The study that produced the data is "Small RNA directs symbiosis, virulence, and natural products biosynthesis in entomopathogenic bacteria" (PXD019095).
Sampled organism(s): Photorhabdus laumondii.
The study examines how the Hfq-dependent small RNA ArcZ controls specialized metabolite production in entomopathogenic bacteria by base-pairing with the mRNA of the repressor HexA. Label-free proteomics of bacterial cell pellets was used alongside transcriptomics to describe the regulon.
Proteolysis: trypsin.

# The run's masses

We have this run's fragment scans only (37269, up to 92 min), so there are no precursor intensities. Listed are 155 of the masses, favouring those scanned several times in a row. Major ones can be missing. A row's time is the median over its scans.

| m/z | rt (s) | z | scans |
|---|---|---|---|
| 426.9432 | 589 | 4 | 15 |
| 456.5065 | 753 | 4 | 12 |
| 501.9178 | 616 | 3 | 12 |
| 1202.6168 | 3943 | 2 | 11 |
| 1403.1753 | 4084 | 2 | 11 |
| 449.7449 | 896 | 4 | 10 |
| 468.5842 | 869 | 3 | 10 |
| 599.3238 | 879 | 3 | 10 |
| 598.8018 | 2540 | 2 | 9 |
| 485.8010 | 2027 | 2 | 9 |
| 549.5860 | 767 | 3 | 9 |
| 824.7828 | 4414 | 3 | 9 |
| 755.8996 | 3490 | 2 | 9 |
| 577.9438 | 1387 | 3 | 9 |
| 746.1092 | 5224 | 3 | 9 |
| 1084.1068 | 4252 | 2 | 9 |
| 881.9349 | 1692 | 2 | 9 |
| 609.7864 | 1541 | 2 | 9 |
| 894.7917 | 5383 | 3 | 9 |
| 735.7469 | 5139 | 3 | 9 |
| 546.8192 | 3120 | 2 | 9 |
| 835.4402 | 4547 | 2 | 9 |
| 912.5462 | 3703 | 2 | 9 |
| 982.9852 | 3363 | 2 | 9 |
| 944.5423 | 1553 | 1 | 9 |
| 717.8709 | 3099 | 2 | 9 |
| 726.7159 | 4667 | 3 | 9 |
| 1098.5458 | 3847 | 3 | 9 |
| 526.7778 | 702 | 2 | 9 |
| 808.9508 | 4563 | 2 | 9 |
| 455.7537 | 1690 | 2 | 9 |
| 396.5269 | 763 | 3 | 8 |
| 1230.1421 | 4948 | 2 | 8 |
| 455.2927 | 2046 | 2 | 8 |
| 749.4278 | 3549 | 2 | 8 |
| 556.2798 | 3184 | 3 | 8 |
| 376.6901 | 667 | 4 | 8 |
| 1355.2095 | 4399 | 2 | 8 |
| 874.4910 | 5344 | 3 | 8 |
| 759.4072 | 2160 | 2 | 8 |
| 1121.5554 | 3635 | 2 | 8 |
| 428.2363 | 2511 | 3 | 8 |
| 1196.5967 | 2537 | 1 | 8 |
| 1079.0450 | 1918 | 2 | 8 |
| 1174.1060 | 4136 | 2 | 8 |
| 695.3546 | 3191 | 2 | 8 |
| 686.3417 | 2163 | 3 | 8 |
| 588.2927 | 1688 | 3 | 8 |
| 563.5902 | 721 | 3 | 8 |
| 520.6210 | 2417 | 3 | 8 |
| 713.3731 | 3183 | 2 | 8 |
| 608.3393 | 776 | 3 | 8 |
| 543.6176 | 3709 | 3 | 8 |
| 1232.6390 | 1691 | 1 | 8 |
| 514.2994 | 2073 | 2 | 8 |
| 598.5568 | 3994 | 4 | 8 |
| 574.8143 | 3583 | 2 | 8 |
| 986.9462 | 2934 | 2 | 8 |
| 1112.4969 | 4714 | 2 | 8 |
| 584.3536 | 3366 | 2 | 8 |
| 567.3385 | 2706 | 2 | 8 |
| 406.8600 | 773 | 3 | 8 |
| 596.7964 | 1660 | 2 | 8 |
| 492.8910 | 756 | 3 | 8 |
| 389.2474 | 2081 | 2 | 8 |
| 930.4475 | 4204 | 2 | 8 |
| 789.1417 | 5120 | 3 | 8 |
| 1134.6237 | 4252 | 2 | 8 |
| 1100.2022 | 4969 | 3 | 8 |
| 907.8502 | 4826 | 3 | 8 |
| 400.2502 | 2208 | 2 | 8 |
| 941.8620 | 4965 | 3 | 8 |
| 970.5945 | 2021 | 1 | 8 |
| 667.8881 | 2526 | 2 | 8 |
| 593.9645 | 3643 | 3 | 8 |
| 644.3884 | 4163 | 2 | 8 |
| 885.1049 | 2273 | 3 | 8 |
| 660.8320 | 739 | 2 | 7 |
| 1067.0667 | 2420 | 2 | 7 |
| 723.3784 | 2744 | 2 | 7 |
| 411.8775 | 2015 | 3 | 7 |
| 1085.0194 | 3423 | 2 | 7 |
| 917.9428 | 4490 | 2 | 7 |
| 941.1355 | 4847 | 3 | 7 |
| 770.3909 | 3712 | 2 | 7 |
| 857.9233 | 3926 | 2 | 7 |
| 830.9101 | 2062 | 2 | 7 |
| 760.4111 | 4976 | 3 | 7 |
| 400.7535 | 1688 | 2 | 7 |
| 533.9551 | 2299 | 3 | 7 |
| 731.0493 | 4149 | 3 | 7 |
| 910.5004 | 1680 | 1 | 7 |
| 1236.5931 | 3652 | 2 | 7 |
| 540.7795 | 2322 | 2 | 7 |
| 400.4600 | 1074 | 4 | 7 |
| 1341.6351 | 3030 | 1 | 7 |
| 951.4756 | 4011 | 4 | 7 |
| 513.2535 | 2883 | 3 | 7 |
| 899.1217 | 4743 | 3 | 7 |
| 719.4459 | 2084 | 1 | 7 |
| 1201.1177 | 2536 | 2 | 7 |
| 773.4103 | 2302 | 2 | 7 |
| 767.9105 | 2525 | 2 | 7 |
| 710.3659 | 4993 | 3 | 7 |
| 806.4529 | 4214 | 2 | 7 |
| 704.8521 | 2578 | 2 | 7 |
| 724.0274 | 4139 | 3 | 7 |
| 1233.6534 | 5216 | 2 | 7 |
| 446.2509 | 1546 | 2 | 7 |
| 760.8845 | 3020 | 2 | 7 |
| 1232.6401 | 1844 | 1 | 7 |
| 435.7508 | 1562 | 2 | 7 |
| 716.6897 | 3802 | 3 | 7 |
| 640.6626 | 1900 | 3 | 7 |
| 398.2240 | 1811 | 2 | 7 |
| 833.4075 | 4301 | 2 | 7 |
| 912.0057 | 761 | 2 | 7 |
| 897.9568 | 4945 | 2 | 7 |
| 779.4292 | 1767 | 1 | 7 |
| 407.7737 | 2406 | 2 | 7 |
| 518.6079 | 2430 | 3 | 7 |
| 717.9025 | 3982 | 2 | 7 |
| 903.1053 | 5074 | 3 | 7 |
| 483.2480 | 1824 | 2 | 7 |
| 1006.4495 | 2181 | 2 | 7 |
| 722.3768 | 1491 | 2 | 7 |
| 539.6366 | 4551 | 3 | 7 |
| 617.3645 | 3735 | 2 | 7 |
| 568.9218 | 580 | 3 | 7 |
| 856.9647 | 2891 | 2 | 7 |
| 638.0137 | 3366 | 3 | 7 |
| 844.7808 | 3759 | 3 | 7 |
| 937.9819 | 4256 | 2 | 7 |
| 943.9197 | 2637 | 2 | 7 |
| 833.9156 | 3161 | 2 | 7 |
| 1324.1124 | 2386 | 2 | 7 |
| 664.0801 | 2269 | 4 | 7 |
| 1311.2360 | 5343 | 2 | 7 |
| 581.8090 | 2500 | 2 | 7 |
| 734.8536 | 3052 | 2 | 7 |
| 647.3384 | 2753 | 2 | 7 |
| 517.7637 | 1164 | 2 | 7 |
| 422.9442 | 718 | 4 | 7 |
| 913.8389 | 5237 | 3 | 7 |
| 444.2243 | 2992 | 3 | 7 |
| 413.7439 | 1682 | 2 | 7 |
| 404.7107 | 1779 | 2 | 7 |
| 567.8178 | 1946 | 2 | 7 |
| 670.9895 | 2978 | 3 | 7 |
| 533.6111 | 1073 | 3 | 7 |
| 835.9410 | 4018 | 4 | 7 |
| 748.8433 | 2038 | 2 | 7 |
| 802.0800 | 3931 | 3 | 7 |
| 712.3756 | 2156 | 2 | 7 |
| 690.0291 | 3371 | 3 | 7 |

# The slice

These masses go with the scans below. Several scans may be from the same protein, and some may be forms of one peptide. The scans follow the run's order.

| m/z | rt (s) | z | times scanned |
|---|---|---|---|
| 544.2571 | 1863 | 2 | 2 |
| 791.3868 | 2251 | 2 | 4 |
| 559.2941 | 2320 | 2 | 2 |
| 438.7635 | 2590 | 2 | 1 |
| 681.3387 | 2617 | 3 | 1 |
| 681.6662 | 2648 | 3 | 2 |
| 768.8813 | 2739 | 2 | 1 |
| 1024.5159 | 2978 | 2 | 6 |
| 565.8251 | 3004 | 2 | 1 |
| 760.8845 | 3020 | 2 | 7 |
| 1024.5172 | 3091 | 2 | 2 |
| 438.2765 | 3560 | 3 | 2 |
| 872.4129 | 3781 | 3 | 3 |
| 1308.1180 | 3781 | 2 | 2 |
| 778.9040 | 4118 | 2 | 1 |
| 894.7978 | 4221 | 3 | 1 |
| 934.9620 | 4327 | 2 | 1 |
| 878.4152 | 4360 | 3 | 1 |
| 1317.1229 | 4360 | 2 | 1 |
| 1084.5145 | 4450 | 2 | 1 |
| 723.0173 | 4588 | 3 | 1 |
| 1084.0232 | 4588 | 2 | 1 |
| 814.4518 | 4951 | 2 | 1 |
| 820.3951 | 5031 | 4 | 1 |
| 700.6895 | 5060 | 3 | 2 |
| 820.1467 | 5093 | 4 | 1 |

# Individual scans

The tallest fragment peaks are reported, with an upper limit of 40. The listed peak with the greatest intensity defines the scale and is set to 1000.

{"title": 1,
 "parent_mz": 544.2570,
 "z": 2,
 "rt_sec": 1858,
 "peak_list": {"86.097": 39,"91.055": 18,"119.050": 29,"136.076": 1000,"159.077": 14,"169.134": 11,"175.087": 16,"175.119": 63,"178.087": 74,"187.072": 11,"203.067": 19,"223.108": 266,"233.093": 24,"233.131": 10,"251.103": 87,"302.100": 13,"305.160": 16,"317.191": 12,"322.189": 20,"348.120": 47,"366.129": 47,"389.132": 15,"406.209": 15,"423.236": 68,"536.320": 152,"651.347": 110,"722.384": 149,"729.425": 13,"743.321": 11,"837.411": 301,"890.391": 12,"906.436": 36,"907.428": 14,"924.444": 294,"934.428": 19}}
Proposed peptide: YSDADLTFR, 0.99
Ion assignments:
86.10,imm. L/I
136.08,imm. Y
159.08,int. DA-CO
175.12,y1
187.07,int. DA
203.07,int. SD
223.11,a2
233.09,b2-H2O
251.10,b2
302.10,int. DAD
305.16,y2-NH3
322.19,y2
348.12,b3-H2O
366.13,b3
389.13,int. SDAD
406.21,y3-NH3
423.24,y3
536.32,y4
651.35,y5
722.38,y6
837.41,y7
906.44,y8-H2O
907.43,y8-H2O isotope
924.44,y8

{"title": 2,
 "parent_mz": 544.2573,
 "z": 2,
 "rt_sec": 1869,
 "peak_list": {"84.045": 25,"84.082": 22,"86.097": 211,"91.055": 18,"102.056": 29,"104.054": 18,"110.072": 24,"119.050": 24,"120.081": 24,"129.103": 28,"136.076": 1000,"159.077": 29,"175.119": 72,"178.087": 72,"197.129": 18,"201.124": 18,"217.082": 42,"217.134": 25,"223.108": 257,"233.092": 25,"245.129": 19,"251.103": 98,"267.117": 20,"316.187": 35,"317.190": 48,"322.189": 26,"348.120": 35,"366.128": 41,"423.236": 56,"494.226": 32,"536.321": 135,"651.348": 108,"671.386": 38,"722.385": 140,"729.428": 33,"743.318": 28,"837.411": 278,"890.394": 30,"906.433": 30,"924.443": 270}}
The same precursor as scan 1 and at about the same time. Shared peaks include that scan's y1, y2, y3, y4, y5, y6, y7 and y8.
Proposed peptide: YSDADLTFR, 0.99
Ion assignments:
86.10,imm. L/I
120.08,imm. F
136.08,imm. Y
175.12,y1
223.11,a2
233.09,b2-H2O
251.10,b2
322.19,y2
348.12,b3-H2O
366.13,b3
423.24,y3
536.32,y4
651.35,y5
722.39,y6
837.41,y7
906.43,y8-H2O
924.44,y8

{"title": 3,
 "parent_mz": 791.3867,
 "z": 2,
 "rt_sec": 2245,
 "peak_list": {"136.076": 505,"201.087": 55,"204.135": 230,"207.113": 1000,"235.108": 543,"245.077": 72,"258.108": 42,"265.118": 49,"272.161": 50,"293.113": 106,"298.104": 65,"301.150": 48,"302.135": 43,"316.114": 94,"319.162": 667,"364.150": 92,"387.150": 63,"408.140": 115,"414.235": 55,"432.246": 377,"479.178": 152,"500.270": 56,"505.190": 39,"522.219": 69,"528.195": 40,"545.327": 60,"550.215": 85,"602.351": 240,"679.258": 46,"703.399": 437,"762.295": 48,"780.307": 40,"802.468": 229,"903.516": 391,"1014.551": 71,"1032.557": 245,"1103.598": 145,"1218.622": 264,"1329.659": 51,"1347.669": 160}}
Proposed peptide: no confident match

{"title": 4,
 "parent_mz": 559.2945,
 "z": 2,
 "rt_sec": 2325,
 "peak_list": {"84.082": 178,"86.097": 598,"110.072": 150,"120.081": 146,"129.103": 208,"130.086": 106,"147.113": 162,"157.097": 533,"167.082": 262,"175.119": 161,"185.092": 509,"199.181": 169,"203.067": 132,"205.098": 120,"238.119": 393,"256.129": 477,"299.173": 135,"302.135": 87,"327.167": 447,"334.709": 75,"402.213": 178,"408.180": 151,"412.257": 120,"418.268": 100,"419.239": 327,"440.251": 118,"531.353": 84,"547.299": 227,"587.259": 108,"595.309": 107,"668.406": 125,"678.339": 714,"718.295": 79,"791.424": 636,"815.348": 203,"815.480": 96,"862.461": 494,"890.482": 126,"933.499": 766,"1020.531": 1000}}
Proposed peptide: PSAALMQPFR, 0.99
Ion assignments:
86.10,imm. L/I
120.08,imm. F
157.10,a2
167.08,b2-H2O
175.12,y1
185.09,b2
238.12,b3-H2O
256.13,b3
299.17,a4
327.17,b4
402.21,y3-NH3
412.26,a5
419.24,y3
440.25,b5
547.30,y4
678.34,y5
791.42,y6
862.46,y7
933.50,y8
1020.53,y9

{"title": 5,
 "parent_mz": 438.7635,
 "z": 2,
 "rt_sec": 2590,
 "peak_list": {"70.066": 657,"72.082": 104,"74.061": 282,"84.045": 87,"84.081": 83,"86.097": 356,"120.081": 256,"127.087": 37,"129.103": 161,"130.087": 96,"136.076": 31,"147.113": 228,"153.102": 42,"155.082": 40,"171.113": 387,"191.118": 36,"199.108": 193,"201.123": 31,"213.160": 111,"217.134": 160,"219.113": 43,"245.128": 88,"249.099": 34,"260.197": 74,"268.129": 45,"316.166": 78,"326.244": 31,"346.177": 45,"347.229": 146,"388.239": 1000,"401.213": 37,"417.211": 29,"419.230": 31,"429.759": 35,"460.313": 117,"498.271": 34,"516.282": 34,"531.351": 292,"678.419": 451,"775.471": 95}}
Proposed peptide: TPFAISLK, 0.99
Ion assignments:
70.07,imm. P
74.06,a1
84.08,imm. K-NH3
86.10,imm. L/I
120.08,imm. F
129.10,y1-H2O
130.09,y1-NH3
147.11,y1
171.11,a2
191.12,int. FA-CO
199.11,b2
201.12,int. IS
217.13,int. PF-CO
219.11,int. FA
245.13,int. PF
260.20,y2
316.17,int. PFA
346.18,b3
347.23,y3
388.24,y7^2+
417.21,b4
419.23,int. FAIS
429.76,parent-H2O^2+
460.31,y4
516.28,int. PFAIS
531.35,y5
678.42,y6
775.47,y7

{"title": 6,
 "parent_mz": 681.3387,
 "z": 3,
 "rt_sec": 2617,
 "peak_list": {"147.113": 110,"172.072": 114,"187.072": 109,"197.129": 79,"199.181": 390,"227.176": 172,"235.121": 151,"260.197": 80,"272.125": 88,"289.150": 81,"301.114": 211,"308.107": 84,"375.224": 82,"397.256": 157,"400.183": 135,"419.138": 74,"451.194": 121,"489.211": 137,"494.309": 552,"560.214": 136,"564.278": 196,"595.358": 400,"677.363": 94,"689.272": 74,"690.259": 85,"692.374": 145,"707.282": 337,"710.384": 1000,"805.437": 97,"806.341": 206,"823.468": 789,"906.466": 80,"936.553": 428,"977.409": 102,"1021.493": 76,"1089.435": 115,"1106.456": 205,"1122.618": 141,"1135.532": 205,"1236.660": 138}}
Proposed peptide: VGDQC[Carbamidomethyl]FVNGELIDTPHIK, 0.99
Ion assignments:
147.11,y1
172.07,int. NG
187.07,int. GE
235.12,int. PH
260.20,y2
272.13,b3
301.11,int. GDQ
308.11,int. C[Carbamidomethyl]F
397.26,y3
400.18,b4
451.19,int. DTPH
494.31,y4
560.21,b5
595.36,y5
689.27,b6-H2O
690.26,b6-NH3
692.37,y6-H2O
707.28,b6
710.38,y6
823.47,y7
936.55,y8
977.41,b9
1089.44,b10-NH3
1106.46,b10
1122.62,y10
1236.66,y11
Likely interfering peptide: LLNDTDMAIIDK, 2+, precursor 681.36. Ions: b2 227.18, y3 375.22, y8 906.47, y9 1021.49, y10 1135.53

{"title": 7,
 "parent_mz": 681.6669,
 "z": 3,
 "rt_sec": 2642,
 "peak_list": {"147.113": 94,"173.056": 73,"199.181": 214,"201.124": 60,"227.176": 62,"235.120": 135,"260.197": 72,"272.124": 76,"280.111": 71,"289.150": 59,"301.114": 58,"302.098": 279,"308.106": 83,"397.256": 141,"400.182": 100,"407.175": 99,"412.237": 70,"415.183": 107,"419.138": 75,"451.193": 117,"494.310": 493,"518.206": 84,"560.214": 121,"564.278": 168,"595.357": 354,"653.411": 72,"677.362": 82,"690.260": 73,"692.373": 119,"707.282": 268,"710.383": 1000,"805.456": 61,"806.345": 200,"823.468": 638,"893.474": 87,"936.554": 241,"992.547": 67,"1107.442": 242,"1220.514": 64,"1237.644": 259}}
Against scan 6, the neutral mass is about 0.98 Da heavier. Recurring here: scan 6's y1, y2, y3, y4, y5, y6, y7 and y8. Shifted by that mass: that scan's b10 to 1107.44, y11 to 1237.64.
Proposed peptide: VGDQC[Carbamidomethyl]FVN[Deamidated]GELIDTPHIK, 0.95
Ion assignments:
147.11,y1
173.06,int. GD
199.18,int. LI-CO
227.18,int. LI
235.12,int. PH
260.20,y2
272.12,b3
280.11,int. C[Carbamidomethyl]F-CO
301.11,int. GDQ
302.10,int. N[Deamidated]GE
308.11,int. C[Carbamidomethyl]F
397.26,y3
400.18,b4
407.18,int. C[Carbamidomethyl]FV
412.24,y7^2+
415.18,int. N[Deamidated]GEL
451.19,int. DTPH
494.31,y4
560.21,b5
595.36,y5
690.26,b6-NH3
692.37,y6-H2O
707.28,b6
710.38,y6
805.46,y7-H2O
806.35,b7
823.47,y7
936.55,y8
1107.44,b10
1237.64,y11

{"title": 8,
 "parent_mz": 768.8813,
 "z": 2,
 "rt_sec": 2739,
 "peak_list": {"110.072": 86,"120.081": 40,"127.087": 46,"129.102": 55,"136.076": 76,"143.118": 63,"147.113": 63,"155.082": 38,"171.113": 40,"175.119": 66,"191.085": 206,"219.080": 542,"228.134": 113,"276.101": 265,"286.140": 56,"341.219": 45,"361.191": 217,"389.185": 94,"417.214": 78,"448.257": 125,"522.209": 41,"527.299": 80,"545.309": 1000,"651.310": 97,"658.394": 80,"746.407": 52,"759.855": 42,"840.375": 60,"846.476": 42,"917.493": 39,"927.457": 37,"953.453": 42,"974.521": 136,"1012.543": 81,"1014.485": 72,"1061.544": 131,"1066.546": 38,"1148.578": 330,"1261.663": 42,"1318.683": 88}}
Proposed peptide: M[Oxidation]AGISSGMQLPPGFK, 0.99
Ion assignments:
120.08,imm. F
129.10,y1-H2O
143.12,int. GI-CO
147.11,y1
155.08,b2-CH4SO
171.11,int. GI
191.09,a2
219.08,b2
276.10,b3
361.19,a4
389.19,b4
448.26,y4
545.31,y5
658.39,y6
917.49,y8
974.52,y9
1061.54,y10
1148.58,y11
1261.66,y12
1318.68,y13

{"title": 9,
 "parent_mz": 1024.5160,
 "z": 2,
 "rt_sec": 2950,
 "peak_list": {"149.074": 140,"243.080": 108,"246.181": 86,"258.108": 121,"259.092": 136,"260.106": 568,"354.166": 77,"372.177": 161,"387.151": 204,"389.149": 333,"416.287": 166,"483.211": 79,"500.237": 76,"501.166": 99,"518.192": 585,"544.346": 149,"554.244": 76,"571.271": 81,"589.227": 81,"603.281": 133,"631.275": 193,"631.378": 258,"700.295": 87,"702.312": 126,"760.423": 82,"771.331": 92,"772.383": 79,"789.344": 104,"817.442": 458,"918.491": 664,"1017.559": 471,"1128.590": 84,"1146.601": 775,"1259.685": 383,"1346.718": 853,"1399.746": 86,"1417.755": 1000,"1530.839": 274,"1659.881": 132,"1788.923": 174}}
Proposed peptide: MQEEIASLEVTGESGAGLVK, 0.99
Ion assignments:
243.08,b2-NH3
246.18,y2
258.11,int. QE
259.09,int. EE
260.11,b2
354.17,int. EEI-H2O
372.18,int. EEI
387.15,int. QEE
389.15,b3
416.29,y4
500.24,int. QEEI
501.17,b4-NH3
518.19,b4
544.35,y6
603.28,a5
631.28,b5
631.38,y7
702.31,b6
760.42,y8
771.33,b7-H2O
789.34,b7
817.44,y9
918.49,y10
1017.56,y11
1128.59,y12-H2O
1146.60,y12
1259.69,y13
1346.72,y14
1399.75,y15-H2O
1417.76,y15
1530.84,y16
1659.88,y17
1788.92,y18

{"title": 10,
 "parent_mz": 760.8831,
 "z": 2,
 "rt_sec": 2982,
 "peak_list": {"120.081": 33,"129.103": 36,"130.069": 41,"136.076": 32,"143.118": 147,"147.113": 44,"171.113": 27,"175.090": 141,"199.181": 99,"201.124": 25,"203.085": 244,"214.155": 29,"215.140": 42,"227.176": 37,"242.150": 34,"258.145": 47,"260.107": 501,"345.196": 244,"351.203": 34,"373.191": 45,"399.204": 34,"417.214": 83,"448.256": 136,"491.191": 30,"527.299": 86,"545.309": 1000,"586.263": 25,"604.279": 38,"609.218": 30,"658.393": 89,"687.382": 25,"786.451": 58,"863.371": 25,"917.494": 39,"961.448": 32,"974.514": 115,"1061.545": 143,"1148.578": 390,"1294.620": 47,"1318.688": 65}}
Relative to scan 8, this peptide measures about 16.00 Da lighter. Recurring here: that scan's y4, y5, y6, y8, y9, y10, y11 and y13. Moved by the same mass: that scan's b2 to 203.09, b3 to 260.11, b4 to 373.19.
Proposed peptide: MAGISSGMQLPPGFK, 0.99
Ion assignments:
120.08,imm. F
129.10,y1-H2O
143.12,int. GI-CO
147.11,y1
171.11,int. GI
175.09,a2
201.12,int. IS
203.09,b2
214.16,int. QL-CO
242.15,int. QL
258.15,int. GIS
260.11,b3
345.20,a4
351.20,y3
373.19,b4
399.20,int. PPGF
448.26,y4
545.31,y5
586.26,b7-H2O
604.28,b7
658.39,y6
786.45,y7
863.37,b9
917.49,y8
974.51,y9
1061.55,y10
1148.58,y11
1318.69,y13

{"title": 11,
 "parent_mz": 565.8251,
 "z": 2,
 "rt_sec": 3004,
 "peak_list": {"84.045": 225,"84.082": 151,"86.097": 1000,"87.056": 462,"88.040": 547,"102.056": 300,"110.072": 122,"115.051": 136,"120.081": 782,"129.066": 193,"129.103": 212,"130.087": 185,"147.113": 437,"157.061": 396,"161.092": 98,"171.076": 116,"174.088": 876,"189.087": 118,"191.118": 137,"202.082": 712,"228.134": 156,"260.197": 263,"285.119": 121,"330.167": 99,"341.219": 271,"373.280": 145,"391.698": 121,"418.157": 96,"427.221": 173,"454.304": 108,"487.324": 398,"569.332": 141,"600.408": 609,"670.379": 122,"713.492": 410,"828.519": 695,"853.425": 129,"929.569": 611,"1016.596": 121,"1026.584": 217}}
Proposed peptide: NSTDIINLIK, 0.99
Ion assignments:
84.08,imm. K-NH3
86.10,imm. L/I
87.06,a1
88.04,imm. D
129.10,y1-H2O
130.09,y1-NH3
147.11,y1
161.09,int. ST-CO
171.08,int. ST-H2O
174.09,a2
189.09,int. ST
202.08,b2
228.13,int. IN
260.20,y2
285.12,b3-H2O
330.17,int. TDI
341.22,int. IIN
373.28,y3
418.16,b4
454.30,int. IINL
487.32,y4
600.41,y5
713.49,y6
828.52,y7
929.57,y8
1016.60,y9

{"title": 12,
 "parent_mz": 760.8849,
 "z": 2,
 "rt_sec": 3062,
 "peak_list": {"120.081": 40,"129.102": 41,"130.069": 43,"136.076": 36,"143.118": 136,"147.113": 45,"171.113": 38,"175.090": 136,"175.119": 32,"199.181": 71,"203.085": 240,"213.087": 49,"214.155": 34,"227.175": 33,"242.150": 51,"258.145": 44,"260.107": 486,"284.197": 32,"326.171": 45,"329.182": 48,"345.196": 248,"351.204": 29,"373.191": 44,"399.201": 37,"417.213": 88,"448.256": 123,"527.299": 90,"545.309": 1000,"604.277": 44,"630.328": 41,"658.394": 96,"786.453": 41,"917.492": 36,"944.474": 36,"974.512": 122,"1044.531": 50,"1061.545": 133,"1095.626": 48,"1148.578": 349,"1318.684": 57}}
Same precursor as scan 10. The peaks in common include scan 10's y5, y6, y7, y8, y9, y10, y11 and y13.
Proposed peptide: MAGISSGMQLPPGFK, 0.99
Ion assignments:
120.08,imm. F
129.10,y1-H2O
143.12,int. GI-CO
147.11,y1
171.11,int. GI
175.09,a2
203.09,b2
214.16,int. QL-CO
242.15,int. QL
258.15,int. GIS
260.11,b3
329.18,int. AGIS
345.20,a4
351.20,y3
373.19,b4
399.20,int. PPGF
448.26,y4
545.31,y5
604.28,b7
658.39,y6
786.45,y7
917.49,y8
974.51,y9
1061.55,y10
1148.58,y11
1318.68,y13

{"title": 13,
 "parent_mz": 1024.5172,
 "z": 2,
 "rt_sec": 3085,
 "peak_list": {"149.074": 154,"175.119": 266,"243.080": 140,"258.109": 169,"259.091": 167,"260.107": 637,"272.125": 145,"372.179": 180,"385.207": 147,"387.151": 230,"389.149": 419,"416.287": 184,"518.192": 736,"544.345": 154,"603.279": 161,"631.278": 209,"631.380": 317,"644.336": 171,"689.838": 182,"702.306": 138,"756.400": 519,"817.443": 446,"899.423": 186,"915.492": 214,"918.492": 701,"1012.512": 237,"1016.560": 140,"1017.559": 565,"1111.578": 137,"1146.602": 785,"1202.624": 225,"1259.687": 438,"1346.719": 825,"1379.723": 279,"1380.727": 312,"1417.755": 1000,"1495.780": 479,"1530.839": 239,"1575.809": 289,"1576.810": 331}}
The same precursor as scan 9, but 2 min later. The peaks in common include that scan's y9, y10, y11, y12, y13, y14, y15 and y16.
Proposed peptide: MQEEIASLEVTGESGAGLVK, 0.99
Ion assignments:
243.08,b2-NH3
258.11,int. QE
259.09,int. EE
260.11,b2
372.18,int. EEI
387.15,int. QEE
389.15,b3
416.29,y4
518.19,b4
544.35,y6
603.28,a5
631.28,b5
631.38,y7
817.44,y9
918.49,y10
1017.56,y11
1146.60,y12
1259.69,y13
1346.72,y14
1417.76,y15
1530.84,y16

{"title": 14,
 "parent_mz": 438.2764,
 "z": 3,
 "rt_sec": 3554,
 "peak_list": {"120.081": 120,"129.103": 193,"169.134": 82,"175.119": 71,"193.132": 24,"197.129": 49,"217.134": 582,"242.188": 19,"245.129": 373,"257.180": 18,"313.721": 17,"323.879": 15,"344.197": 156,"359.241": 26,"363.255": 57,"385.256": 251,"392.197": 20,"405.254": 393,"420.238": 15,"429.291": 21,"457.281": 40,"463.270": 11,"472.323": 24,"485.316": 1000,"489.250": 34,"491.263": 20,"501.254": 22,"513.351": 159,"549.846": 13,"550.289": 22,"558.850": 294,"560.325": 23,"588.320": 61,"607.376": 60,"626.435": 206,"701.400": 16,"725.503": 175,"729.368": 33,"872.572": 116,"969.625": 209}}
Proposed peptide: VPFPFVIKPLR, 0.99
Ion assignments:
120.08,imm. F
169.13,a2
175.12,y1
193.13,y3^2+
197.13,b2
217.13,int. PF-CO
242.19,int. IK
245.13,int. PF
257.18,y4^2+
313.72,y5^2+
323.88,y8^3+
344.20,b3
363.26,y6^2+
385.26,y3
392.20,int. FPF
405.25,y10^3+
457.28,int. PFVI
485.32,y8^2+
489.25,int. PFPF
491.26,int. FPFV
513.35,y4
558.85,y9^2+
560.33,a5
588.32,b5
607.38,y10^2+
626.44,y5
701.40,int. PFPFVI
725.50,y6
872.57,y7
969.63,y8
Likely interfering peptide: RTGWLDIIAIR, 3+, precursor 438.60. Ions: y3 359.24, y4 472.32, b4 501.25, b6 729.37

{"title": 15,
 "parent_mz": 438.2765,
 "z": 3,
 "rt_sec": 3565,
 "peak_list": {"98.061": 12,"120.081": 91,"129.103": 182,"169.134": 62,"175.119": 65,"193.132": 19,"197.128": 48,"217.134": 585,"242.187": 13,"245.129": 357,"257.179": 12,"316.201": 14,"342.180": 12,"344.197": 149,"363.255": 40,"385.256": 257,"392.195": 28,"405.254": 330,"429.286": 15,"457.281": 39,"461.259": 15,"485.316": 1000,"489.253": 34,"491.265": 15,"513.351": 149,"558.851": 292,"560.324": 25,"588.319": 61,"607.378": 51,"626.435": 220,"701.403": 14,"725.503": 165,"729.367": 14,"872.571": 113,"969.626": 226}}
Same precursor as scan 14 and at about the same time. Recurring here: that scan's y6, y6^2+, y7, y8, y8^2+, y9^2+, y10^2+ and y10^3+.
Proposed peptide: VPFPFVIKPLR, 0.99
Ion assignments:
120.08,imm. F
169.13,a2
175.12,y1
193.13,y3^2+
197.13,b2
217.13,int. PF-CO
242.19,int. IK
245.13,int. PF
257.18,y4^2+
316.20,a3
342.18,int. PFP
344.20,b3
363.26,y6^2+
385.26,y3
392.20,int. FPF
405.25,y10^3+
457.28,int. PFVI
485.32,y8^2+
489.25,int. PFPF
491.27,int. FPFV
513.35,y4
558.85,y9^2+
560.32,a5
588.32,b5
607.38,y10^2+
626.44,y5
701.40,int. PFPFVI
725.50,y6
872.57,y7
969.63,y8

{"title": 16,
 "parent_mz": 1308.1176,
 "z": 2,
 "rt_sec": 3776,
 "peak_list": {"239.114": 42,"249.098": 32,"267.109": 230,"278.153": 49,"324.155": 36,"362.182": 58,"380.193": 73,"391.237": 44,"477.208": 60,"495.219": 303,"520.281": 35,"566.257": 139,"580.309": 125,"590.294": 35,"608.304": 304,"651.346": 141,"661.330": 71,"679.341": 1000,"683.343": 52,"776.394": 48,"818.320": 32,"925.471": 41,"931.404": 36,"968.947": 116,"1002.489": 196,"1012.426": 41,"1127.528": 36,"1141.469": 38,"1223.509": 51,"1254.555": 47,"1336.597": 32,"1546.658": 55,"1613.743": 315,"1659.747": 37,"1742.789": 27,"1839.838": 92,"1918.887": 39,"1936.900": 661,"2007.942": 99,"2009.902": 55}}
Proposed peptide: HELDIAPPEPPYESDEIYELMK, 0.99
Ion assignments:
239.11,a2
249.10,b2-H2O
267.11,b2
278.15,y2
324.16,int. PPE
362.18,b3-H2O
380.19,b3
391.24,y3
477.21,b4-H2O
495.22,b4
520.28,y4
580.31,a5
590.29,b5-H2O
608.30,b5
651.35,a6
661.33,b6-H2O
679.34,b6
683.34,y5
776.39,b7
925.47,y7
968.95,y16^2+
1002.49,b9
1127.53,y9
1613.74,y13
1742.79,y14
1839.84,y15
1918.89,y16-H2O
1936.90,y16
2007.94,y17

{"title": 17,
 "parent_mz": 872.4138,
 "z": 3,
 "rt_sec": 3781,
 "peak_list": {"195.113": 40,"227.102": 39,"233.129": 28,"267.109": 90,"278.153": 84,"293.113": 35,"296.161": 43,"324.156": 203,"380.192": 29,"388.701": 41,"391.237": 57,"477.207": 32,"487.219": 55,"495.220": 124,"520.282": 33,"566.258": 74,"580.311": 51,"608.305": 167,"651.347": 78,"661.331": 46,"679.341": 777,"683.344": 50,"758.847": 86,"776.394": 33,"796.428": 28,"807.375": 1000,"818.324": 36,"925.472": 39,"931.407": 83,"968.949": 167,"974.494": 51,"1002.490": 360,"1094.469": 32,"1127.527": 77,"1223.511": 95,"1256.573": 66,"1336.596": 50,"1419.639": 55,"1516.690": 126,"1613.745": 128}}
Same neutral mass as scan 16, in a different charge state and at about the same time. The peaks in common include that scan's y2, y3, y4, y5, y7, y9, y13 and y16^2+.
Proposed peptide: HELDIAPPEPPYESDEIYELMK, 0.99
Ion assignments:
195.11,int. PP
227.10,int. PE
267.11,b2
278.15,y2
293.11,int. YE
324.16,int. PPE
380.19,b3
388.70,b7^2+
391.24,y3
477.21,b4-H2O
487.22,int. EPPY
495.22,b4
520.28,y4
580.31,a5
608.31,b5
651.35,a6
661.33,b6-H2O
679.34,b6
683.34,y5
758.85,y12^2+
776.39,b7
796.43,y6
807.38,y13^2+
925.47,y7
968.95,y16^2+
974.49,a9
1002.49,b9
1127.53,y9
1256.57,y10
1419.64,y11
1516.69,y12
1613.75,y13

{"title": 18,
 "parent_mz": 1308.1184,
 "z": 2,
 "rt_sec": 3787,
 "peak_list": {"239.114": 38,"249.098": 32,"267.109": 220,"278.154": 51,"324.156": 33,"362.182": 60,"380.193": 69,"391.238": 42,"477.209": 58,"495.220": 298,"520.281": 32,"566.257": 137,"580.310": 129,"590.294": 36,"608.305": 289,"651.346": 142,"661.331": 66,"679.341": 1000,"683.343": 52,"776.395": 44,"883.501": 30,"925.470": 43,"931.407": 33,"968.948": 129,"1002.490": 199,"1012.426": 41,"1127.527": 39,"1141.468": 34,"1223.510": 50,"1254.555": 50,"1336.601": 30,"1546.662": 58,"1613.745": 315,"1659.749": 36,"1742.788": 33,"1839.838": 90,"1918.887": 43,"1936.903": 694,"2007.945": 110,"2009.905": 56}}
Same precursor as scan 16 and at about the same time. Shared peaks include scan 16's y7, y9, y13, y14, y15, y16, y16^2+ and y17.
Proposed peptide: HELDIAPPEPPYESDEIYELMK, 0.99
Ion assignments:
239.11,a2
249.10,b2-H2O
267.11,b2
278.15,y2
324.16,int. PPE
362.18,b3-H2O
380.19,b3
391.24,y3
477.21,b4-H2O
495.22,b4
520.28,y4
580.31,a5
590.29,b5-H2O
608.31,b5
651.35,a6
661.33,b6-H2O
679.34,b6
683.34,y5
776.40,b7
925.47,y7
968.95,y16^2+
1002.49,b9
1127.53,y9
1613.75,y13
1742.79,y14
1839.84,y15
1918.89,y16-H2O
1936.90,y16
2007.95,y17

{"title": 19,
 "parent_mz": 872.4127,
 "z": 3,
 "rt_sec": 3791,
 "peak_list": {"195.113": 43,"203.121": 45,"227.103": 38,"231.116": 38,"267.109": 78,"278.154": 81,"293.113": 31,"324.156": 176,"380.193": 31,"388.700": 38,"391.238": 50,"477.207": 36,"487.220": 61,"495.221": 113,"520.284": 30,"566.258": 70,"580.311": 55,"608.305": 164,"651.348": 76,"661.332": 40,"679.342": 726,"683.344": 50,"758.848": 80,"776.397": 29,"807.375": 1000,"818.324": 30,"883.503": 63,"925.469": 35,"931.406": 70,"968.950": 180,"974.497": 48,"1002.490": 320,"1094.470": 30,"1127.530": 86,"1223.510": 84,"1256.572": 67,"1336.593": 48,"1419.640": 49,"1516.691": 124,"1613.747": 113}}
Same precursor as scan 17 and at about the same time. The peaks in common include scan 17's y9, y10, y11, y12, y12^2+, y13, y13^2+ and y16^2+.
Proposed peptide: HELDIAPPEPPYESDEIYELMK, 0.99
Ion assignments:
195.11,int. PP
227.10,int. PE
267.11,b2
278.15,y2
293.11,int. YE
324.16,int. PPE
380.19,b3
388.70,b7^2+
391.24,y3
477.21,b4-H2O
487.22,int. EPPY
495.22,b4
520.28,y4
580.31,a5
608.31,b5
651.35,a6
661.33,b6-H2O
679.34,b6
683.34,y5
758.85,y12^2+
776.40,b7
807.38,y13^2+
925.47,y7
968.95,y16^2+
974.50,a9
1002.49,b9
1127.53,y9
1256.57,y10
1419.64,y11
1516.69,y12
1613.75,y13

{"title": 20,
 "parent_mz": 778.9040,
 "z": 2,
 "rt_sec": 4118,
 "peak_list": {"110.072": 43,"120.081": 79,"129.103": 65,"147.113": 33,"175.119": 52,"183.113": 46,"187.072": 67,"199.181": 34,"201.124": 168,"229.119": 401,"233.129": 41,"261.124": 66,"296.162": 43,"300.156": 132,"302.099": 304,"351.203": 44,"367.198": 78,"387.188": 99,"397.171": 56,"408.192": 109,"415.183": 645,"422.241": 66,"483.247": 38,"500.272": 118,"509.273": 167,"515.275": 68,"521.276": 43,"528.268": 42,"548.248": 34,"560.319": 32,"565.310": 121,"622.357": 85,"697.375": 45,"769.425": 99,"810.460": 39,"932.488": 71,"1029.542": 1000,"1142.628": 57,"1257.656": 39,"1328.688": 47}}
Proposed peptide: IDADIPYFISAGFK, 0.99
Ion assignments:
120.08,imm. F
129.10,y1-H2O
147.11,y1
187.07,int. DA
201.12,a2
229.12,b2
233.13,int. PY-CO
261.12,int. PY
300.16,b3
302.10,int. DAD
351.20,y3
387.19,a4
397.17,b4-H2O
408.19,int. PYF
415.18,b4
422.24,y4
500.27,a5
509.27,y5
515.28,y9^2+
521.28,int. IPYF
528.27,b5
622.36,y6
769.43,y7
932.49,y8
1029.54,y9
1142.63,y10
1257.66,y11
1328.69,y12

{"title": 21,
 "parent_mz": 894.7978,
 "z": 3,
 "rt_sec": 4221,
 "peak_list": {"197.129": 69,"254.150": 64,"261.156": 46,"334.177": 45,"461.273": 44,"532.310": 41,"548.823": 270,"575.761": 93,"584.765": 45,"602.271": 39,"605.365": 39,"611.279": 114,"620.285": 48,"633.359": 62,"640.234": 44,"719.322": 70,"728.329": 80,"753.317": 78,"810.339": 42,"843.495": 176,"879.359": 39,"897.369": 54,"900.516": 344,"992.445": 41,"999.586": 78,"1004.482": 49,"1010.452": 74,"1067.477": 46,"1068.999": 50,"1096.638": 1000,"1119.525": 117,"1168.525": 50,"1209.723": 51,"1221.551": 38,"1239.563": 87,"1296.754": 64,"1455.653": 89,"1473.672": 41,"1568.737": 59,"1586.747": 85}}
Proposed peptide: none found

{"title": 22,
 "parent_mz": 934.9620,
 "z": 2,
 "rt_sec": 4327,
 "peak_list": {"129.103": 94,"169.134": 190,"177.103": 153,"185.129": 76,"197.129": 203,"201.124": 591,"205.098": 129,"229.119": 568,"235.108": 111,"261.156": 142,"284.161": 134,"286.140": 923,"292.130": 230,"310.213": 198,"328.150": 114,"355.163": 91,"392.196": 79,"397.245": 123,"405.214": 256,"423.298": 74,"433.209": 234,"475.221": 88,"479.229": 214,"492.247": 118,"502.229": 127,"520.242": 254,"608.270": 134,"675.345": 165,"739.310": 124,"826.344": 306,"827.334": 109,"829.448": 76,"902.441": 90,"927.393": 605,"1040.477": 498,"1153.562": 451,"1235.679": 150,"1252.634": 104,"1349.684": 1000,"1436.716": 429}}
Proposed peptide: DLGFSPVLLTSMESMNK, 0.99
Ion assignments:
129.10,y1-H2O
169.13,int. PV-CO
177.10,int. GF-CO
197.13,int. PV
201.12,a2
205.10,int. GF
229.12,b2
235.11,int. FS
261.16,y2
284.16,int. SPV
286.14,b3
292.13,int. GFS
310.21,int. PVL
392.20,y3
397.25,int. SPVL
405.21,a4
423.30,int. PVLL
433.21,b4
479.23,y4
492.25,a5
502.23,b5-H2O
520.24,b5
608.27,y5
675.35,y12^2+
739.31,y6
826.34,y7
827.33,y7 isotope
829.45,b8
927.39,y8
1040.48,y9
1153.56,y10
1252.63,y11
1349.68,y12
1436.72,y13

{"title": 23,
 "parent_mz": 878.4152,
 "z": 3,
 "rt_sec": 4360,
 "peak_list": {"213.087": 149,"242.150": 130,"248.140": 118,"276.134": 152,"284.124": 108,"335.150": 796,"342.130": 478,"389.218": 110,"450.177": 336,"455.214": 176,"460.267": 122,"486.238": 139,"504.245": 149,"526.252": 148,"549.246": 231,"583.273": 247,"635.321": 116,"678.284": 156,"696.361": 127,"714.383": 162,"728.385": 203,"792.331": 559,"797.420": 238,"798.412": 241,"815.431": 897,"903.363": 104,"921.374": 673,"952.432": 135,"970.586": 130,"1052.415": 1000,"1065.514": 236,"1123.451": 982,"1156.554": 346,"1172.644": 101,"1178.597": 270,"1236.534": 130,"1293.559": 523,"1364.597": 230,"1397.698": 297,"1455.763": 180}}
Proposed peptide: QFIDPLTPDELAGLAMENEVDC[Carbamidomethyl]R, 0.99
Ion assignments:
213.09,int. DP
242.15,int. LAG
248.14,a2
276.13,b2
335.15,y2
342.13,int. PDE
389.22,b3
450.18,y3
455.21,int. PDEL
486.24,b4-H2O
504.25,b4
526.25,int. PDELA
549.25,y4
583.27,int. PDELAG
678.28,y5
714.38,b6
792.33,y6
797.42,b7-H2O
798.41,b7-NH3
815.43,b7
903.36,y7-H2O
921.37,y7
1052.42,y8
1123.45,y9
1156.55,b10
1236.53,y10
1293.56,y11
1364.60,y12
1397.70,b13

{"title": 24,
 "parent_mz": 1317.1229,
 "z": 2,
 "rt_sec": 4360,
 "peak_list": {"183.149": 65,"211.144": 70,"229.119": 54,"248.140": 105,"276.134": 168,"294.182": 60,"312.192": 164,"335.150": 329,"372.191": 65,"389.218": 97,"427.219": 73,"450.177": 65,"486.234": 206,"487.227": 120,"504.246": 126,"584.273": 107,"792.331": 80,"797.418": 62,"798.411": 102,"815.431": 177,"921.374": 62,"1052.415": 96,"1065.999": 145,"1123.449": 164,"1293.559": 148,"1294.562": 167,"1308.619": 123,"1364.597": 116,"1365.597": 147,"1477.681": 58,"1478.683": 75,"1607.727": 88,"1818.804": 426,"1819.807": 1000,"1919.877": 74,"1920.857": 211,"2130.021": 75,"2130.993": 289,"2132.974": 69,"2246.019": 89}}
Same neutral mass as scan 23, at another charge and at about the same time. Recurring here: scan 23's y2, y3, y6, y7, y8, y9, y11 and y12.
Proposed peptide: QFIDPLTPDELAGLAMENEVDC[Carbamidomethyl]R, 0.99
Ion assignments:
183.15,int. PL-CO
211.14,int. PL
229.12,int. ID
248.14,a2
276.13,b2
294.18,int. PLT-H2O
312.19,int. PLT
335.15,y2
372.19,b3-NH3
389.22,b3
427.22,int. DPLT
450.18,y3
486.23,b4-H2O
504.25,b4
584.27,b5-NH3
792.33,y6
797.42,b7-H2O
798.41,b7-NH3
815.43,b7
921.37,y7
1052.42,y8
1123.45,y9
1293.56,y11
1294.56,y11 isotope
1364.60,y12
1365.60,y12 isotope
1477.68,y13
1478.68,y13 isotope
1818.80,y16

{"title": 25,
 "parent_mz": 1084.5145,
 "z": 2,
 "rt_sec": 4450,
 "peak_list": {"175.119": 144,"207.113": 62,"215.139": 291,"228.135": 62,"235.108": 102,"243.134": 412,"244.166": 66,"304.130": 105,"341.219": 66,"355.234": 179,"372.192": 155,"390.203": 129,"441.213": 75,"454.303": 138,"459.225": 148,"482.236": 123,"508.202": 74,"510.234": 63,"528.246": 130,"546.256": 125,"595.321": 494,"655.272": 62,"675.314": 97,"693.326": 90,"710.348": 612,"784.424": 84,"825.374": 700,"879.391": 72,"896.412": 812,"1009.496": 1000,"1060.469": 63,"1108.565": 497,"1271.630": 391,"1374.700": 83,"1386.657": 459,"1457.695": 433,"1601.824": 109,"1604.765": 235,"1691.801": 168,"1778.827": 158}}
Proposed peptide: ELFSSFADYVLAN[Deamidated]DLGSYR, 0.99
Ion assignments:
175.12,y1
207.11,int. FS-CO
215.14,a2
235.11,int. FS
243.13,b2
372.19,b3-H2O
390.20,b3
459.23,b4-H2O
482.24,y4
546.26,b5-H2O
595.32,y5
693.33,b6-H2O
710.35,y6
825.37,y7
879.39,b8-H2O
896.41,y8
1009.50,y9
1060.47,b9
1108.57,y10
1271.63,y11
1386.66,y12
1457.70,y13
1604.77,y14
1691.80,y15
1778.83,y16

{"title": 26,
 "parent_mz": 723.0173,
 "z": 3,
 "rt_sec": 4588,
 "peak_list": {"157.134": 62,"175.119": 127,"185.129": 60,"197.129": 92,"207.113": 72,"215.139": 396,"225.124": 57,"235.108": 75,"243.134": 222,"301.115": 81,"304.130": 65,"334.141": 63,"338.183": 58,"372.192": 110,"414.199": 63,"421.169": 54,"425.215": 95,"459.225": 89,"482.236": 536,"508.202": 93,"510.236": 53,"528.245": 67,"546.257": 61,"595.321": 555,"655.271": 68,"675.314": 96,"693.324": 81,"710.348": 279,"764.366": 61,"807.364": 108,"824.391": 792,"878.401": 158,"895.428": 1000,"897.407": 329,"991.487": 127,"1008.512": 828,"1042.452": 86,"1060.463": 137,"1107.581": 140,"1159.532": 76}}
Relative to scan 25, this peptide measures about 0.98 Da lighter. The peaks in common include that scan's b2, b9, y1, y4, y5 and y6. Shifted by that mass: scan 25's y7 to 824.39, y8 to 895.43, y9 to 1008.51, y10 to 1107.58.
Proposed peptide: ELFSSFADYVLANDLGSYR, 0.99
Ion assignments:
157.13,int. LA-CO
175.12,y1
185.13,int. LA
207.11,int. FS-CO
215.14,a2
225.12,b2-H2O
235.11,int. FS
243.13,b2
301.12,int. AND
334.14,int. FAD
338.18,y2
372.19,b3-H2O
414.20,int. LAND
421.17,int. SFAD
425.22,y3
459.23,b4-H2O
482.24,y4
546.26,b5-H2O
595.32,y5
710.35,y6
764.37,b7-H2O
807.36,y7-NH3
824.39,y7
878.40,y8-NH3
895.43,y8
897.41,b8
991.49,y9-NH3
1008.51,y9
1042.45,b9-H2O
1060.46,b9
1107.58,y10
1159.53,b10

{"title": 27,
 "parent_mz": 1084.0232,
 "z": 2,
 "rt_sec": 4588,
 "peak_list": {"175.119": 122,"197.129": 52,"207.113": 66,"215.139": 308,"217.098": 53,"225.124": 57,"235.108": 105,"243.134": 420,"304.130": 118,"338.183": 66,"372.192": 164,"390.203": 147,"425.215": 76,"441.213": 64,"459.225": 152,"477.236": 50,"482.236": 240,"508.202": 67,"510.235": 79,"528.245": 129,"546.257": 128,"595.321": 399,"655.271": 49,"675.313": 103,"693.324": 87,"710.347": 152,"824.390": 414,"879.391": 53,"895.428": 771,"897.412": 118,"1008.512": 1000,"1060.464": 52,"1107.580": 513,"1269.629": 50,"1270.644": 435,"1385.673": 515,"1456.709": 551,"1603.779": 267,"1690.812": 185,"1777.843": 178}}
Same neutral mass as scan 26, in a different charge state and at about the same time. Recurring here: scan 26's y3, y4, y5, y6, y7, y8, y9 and y10.
Proposed peptide: ELFSSFADYVLANDLGSYR, 0.99
Ion assignments:
175.12,y1
207.11,int. FS-CO
215.14,a2
217.10,int. FS-H2O
225.12,b2-H2O
235.11,int. FS
243.13,b2
338.18,y2
372.19,b3-H2O
390.20,b3
425.22,y3
459.23,b4-H2O
477.24,b4
482.24,y4
546.26,b5-H2O
595.32,y5
710.35,y6
824.39,y7
879.39,b8-H2O
895.43,y8
1008.51,y9
1060.46,b9
1107.58,y10
1270.64,y11
1385.67,y12
1456.71,y13
1603.78,y14
1690.81,y15
1777.84,y16

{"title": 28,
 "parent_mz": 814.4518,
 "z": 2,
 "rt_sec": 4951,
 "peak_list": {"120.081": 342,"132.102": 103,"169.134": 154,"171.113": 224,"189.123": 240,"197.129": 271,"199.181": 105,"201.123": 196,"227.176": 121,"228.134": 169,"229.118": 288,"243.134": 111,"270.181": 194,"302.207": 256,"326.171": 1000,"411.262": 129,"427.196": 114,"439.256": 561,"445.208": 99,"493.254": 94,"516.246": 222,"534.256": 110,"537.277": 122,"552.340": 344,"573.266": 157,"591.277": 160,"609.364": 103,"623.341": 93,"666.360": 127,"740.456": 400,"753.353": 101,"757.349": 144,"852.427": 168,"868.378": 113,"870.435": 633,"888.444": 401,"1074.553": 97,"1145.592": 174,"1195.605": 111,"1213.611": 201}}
Proposed peptide: not identified

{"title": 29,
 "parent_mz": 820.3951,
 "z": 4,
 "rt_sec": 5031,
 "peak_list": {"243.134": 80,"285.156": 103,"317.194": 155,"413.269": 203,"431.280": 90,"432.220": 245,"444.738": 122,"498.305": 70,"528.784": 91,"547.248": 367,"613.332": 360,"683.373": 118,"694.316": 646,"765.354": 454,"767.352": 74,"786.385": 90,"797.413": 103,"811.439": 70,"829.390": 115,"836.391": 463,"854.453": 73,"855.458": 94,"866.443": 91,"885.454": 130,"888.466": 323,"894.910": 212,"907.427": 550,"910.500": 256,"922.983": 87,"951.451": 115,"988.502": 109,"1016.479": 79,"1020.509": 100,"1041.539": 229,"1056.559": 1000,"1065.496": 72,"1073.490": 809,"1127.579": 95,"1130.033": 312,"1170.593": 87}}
Proposed peptide: RVEIDPSLMEDDKEMLEDLIAAAFN[Deamidated]DAAR, 0.99
Ion assignments:
243.13,int. EI
317.19,y3
432.22,y4
498.31,b4
547.25,y5
613.33,b5
694.32,y6
765.35,y7
797.41,b7
829.39,b14^2+
836.39,y8
894.91,b15^2+
907.43,y9
910.50,b8
951.45,b16^2+
1020.51,y10
1041.54,b9
1073.49,b18^2+
1130.03,b19^2+
1170.59,b10

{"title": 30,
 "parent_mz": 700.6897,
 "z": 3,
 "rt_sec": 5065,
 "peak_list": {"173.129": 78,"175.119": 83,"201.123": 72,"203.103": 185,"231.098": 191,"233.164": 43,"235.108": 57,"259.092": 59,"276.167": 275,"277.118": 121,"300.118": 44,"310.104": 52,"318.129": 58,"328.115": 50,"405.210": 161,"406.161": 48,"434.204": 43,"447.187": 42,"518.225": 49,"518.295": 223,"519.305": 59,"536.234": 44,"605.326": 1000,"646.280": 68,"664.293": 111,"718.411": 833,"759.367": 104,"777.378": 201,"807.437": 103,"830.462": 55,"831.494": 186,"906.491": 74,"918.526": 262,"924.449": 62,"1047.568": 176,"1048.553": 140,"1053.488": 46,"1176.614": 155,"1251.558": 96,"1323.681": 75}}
Proposed peptide: not identified

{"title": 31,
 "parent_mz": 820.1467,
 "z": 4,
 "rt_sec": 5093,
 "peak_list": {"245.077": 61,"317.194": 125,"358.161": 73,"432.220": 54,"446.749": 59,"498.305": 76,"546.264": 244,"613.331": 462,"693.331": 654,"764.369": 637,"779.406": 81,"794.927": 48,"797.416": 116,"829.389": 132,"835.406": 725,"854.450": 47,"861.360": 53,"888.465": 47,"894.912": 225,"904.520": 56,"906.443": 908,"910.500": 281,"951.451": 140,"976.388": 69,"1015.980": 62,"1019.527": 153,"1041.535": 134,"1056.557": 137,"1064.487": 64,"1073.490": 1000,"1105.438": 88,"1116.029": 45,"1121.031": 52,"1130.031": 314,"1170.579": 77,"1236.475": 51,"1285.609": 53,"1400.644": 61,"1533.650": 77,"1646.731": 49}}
Relative to scan 29, the neutral mass is about 0.99 Da lighter. The peaks in common include scan 29's b10, b14^2+, b15^2+, b16^2+, b18^2+, b19^2+, y3 and y4. Moved by the same mass: that scan's y5 to 546.26, y6 to 693.33, y7 to 764.37, y8 to 835.41, y9 to 906.44.
Proposed peptide: RVEIDPSLMEDDKEMLEDLIAAAFNDAAR, 0.99
Ion assignments:
245.08,int. ED
317.19,y3
358.16,int. EID
432.22,y4
446.75,b8-H2O^2+
498.31,b4
546.26,y5
613.33,b5
693.33,y6
764.37,y7
779.41,b7-H2O
797.42,b7
829.39,b14^2+
835.41,y8
894.91,b15^2+
906.44,y9
910.50,b8
951.45,b16^2+
1015.98,b17^2+
1019.53,y10
1041.54,b9
1064.49,b18-H2O^2+
1073.49,b18^2+
1121.03,b19-H2O^2+
1130.03,b19^2+
1170.58,b10
1285.61,b11
1400.64,b12

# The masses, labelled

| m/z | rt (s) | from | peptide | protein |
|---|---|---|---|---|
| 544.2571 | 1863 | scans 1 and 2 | YSDADLTFR | Cupin domain-containing protein (A0A6L9JIW4) |
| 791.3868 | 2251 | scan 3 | unassigned | - |
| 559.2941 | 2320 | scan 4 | PSAALMQPFR | Cupin domain-containing protein (A0A6L9JIW4) |
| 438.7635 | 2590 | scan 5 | TPFAISLK | Photorhabdus luminescens subsp. laumondii TTO1 complete genome segment 10/17 (Q7N3F1) |
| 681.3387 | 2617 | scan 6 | VGDQC[Carbamidomethyl]FVNGELIDTPHIK | Cupin domain-containing protein (A0A6L9JIW4) |
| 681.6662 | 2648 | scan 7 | VGDQC[Carbamidomethyl]FVN[Deamidated]GELIDTPHIK | Cupin domain-containing protein (A0A6L9JIW4) |
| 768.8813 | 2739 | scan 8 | M[Oxidation]AGISSGMQLPPGFK | plu3840 |
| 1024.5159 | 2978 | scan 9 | MQEEIASLEVTGESGAGLVK | plu3840 |
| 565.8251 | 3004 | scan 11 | NSTDIINLIK | Photorhabdus luminescens subsp. laumondii TTO1 complete genome segment 10/17 (Q7N3F1) |
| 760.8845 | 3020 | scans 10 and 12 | MAGISSGMQLPPGFK | plu3840 |
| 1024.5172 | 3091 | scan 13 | MQEEIASLEVTGESGAGLVK | plu3840 |
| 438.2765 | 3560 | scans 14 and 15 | VPFPFVIKPLR | Photorhabdus luminescens subsp. laumondii TTO1 complete genome segment 10/17 (Q7N3F1) |
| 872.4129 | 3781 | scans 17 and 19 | HELDIAPPEPPYESDEIYELMK | Cupin domain-containing protein (A0A6L9JIW4) |
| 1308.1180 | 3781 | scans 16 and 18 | HELDIAPPEPPYESDEIYELMK | Cupin domain-containing protein (A0A6L9JIW4) |
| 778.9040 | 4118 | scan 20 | IDADIPYFISAGFK | Photorhabdus luminescens subsp. laumondii TTO1 complete genome segment 10/17 (Q7N3F1) |
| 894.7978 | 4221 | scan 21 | unassigned | - |
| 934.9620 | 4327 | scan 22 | DLGFSPVLLTSMESMNK | Photorhabdus luminescens subsp. laumondii TTO1 complete genome segment 10/17 (Q7N3F1) |
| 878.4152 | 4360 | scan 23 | QFIDPLTPDELAGLAMENEVDC[Carbamidomethyl]R | Cupin domain-containing protein (A0A6L9JIW4) |
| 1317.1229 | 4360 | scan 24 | QFIDPLTPDELAGLAMENEVDC[Carbamidomethyl]R | Cupin domain-containing protein (A0A6L9JIW4) |
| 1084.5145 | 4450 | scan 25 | ELFSSFADYVLAN[Deamidated]DLGSYR | Cupin domain-containing protein (A0A6L9JIW4) |
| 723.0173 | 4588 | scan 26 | ELFSSFADYVLANDLGSYR | Cupin domain-containing protein (A0A6L9JIW4) |
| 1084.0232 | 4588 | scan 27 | ELFSSFADYVLANDLGSYR | Cupin domain-containing protein (A0A6L9JIW4) |
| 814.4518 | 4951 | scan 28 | unassigned | - |
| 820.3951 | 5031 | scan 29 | RVEIDPSLMEDDKEMLEDLIAAAFN[Deamidated]DAAR | plu3840 |
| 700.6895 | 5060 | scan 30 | unassigned | - |
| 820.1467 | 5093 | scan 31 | RVEIDPSLMEDDKEMLEDLIAAAFNDAAR | plu3840 |

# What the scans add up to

- Scans 1, 2, 4, 6, 7, 16, 17, 18, 19, 23, 24, 25, 26 and 27: 6 peptides of Cupin domain-containing protein (GPY51_01420, A0A6L9JIW4). These scans cover residues 30-52, 92-101, 209-236, 277-298 and 314-331 of its 373 residues.
- Scans 5, 11, 14, 15, 20 and 22: 5 peptides of Photorhabdus luminescens subsp. laumondii TTO1 complete genome segment 10/17 (plu2766, Q7N3F1). These scans cover residues 22-38, 59-68, 142-152, 347-360 and 362-369 of its 412 residues.
- Scans 8, 9, 10, 12, 13, 29 and 31: 3 peptides of Nucleoid-associated protein plu3840 (plu3840, Q7N0P1). These scans cover residues 24-43, 54-82 and 92-106 of its 109 residues.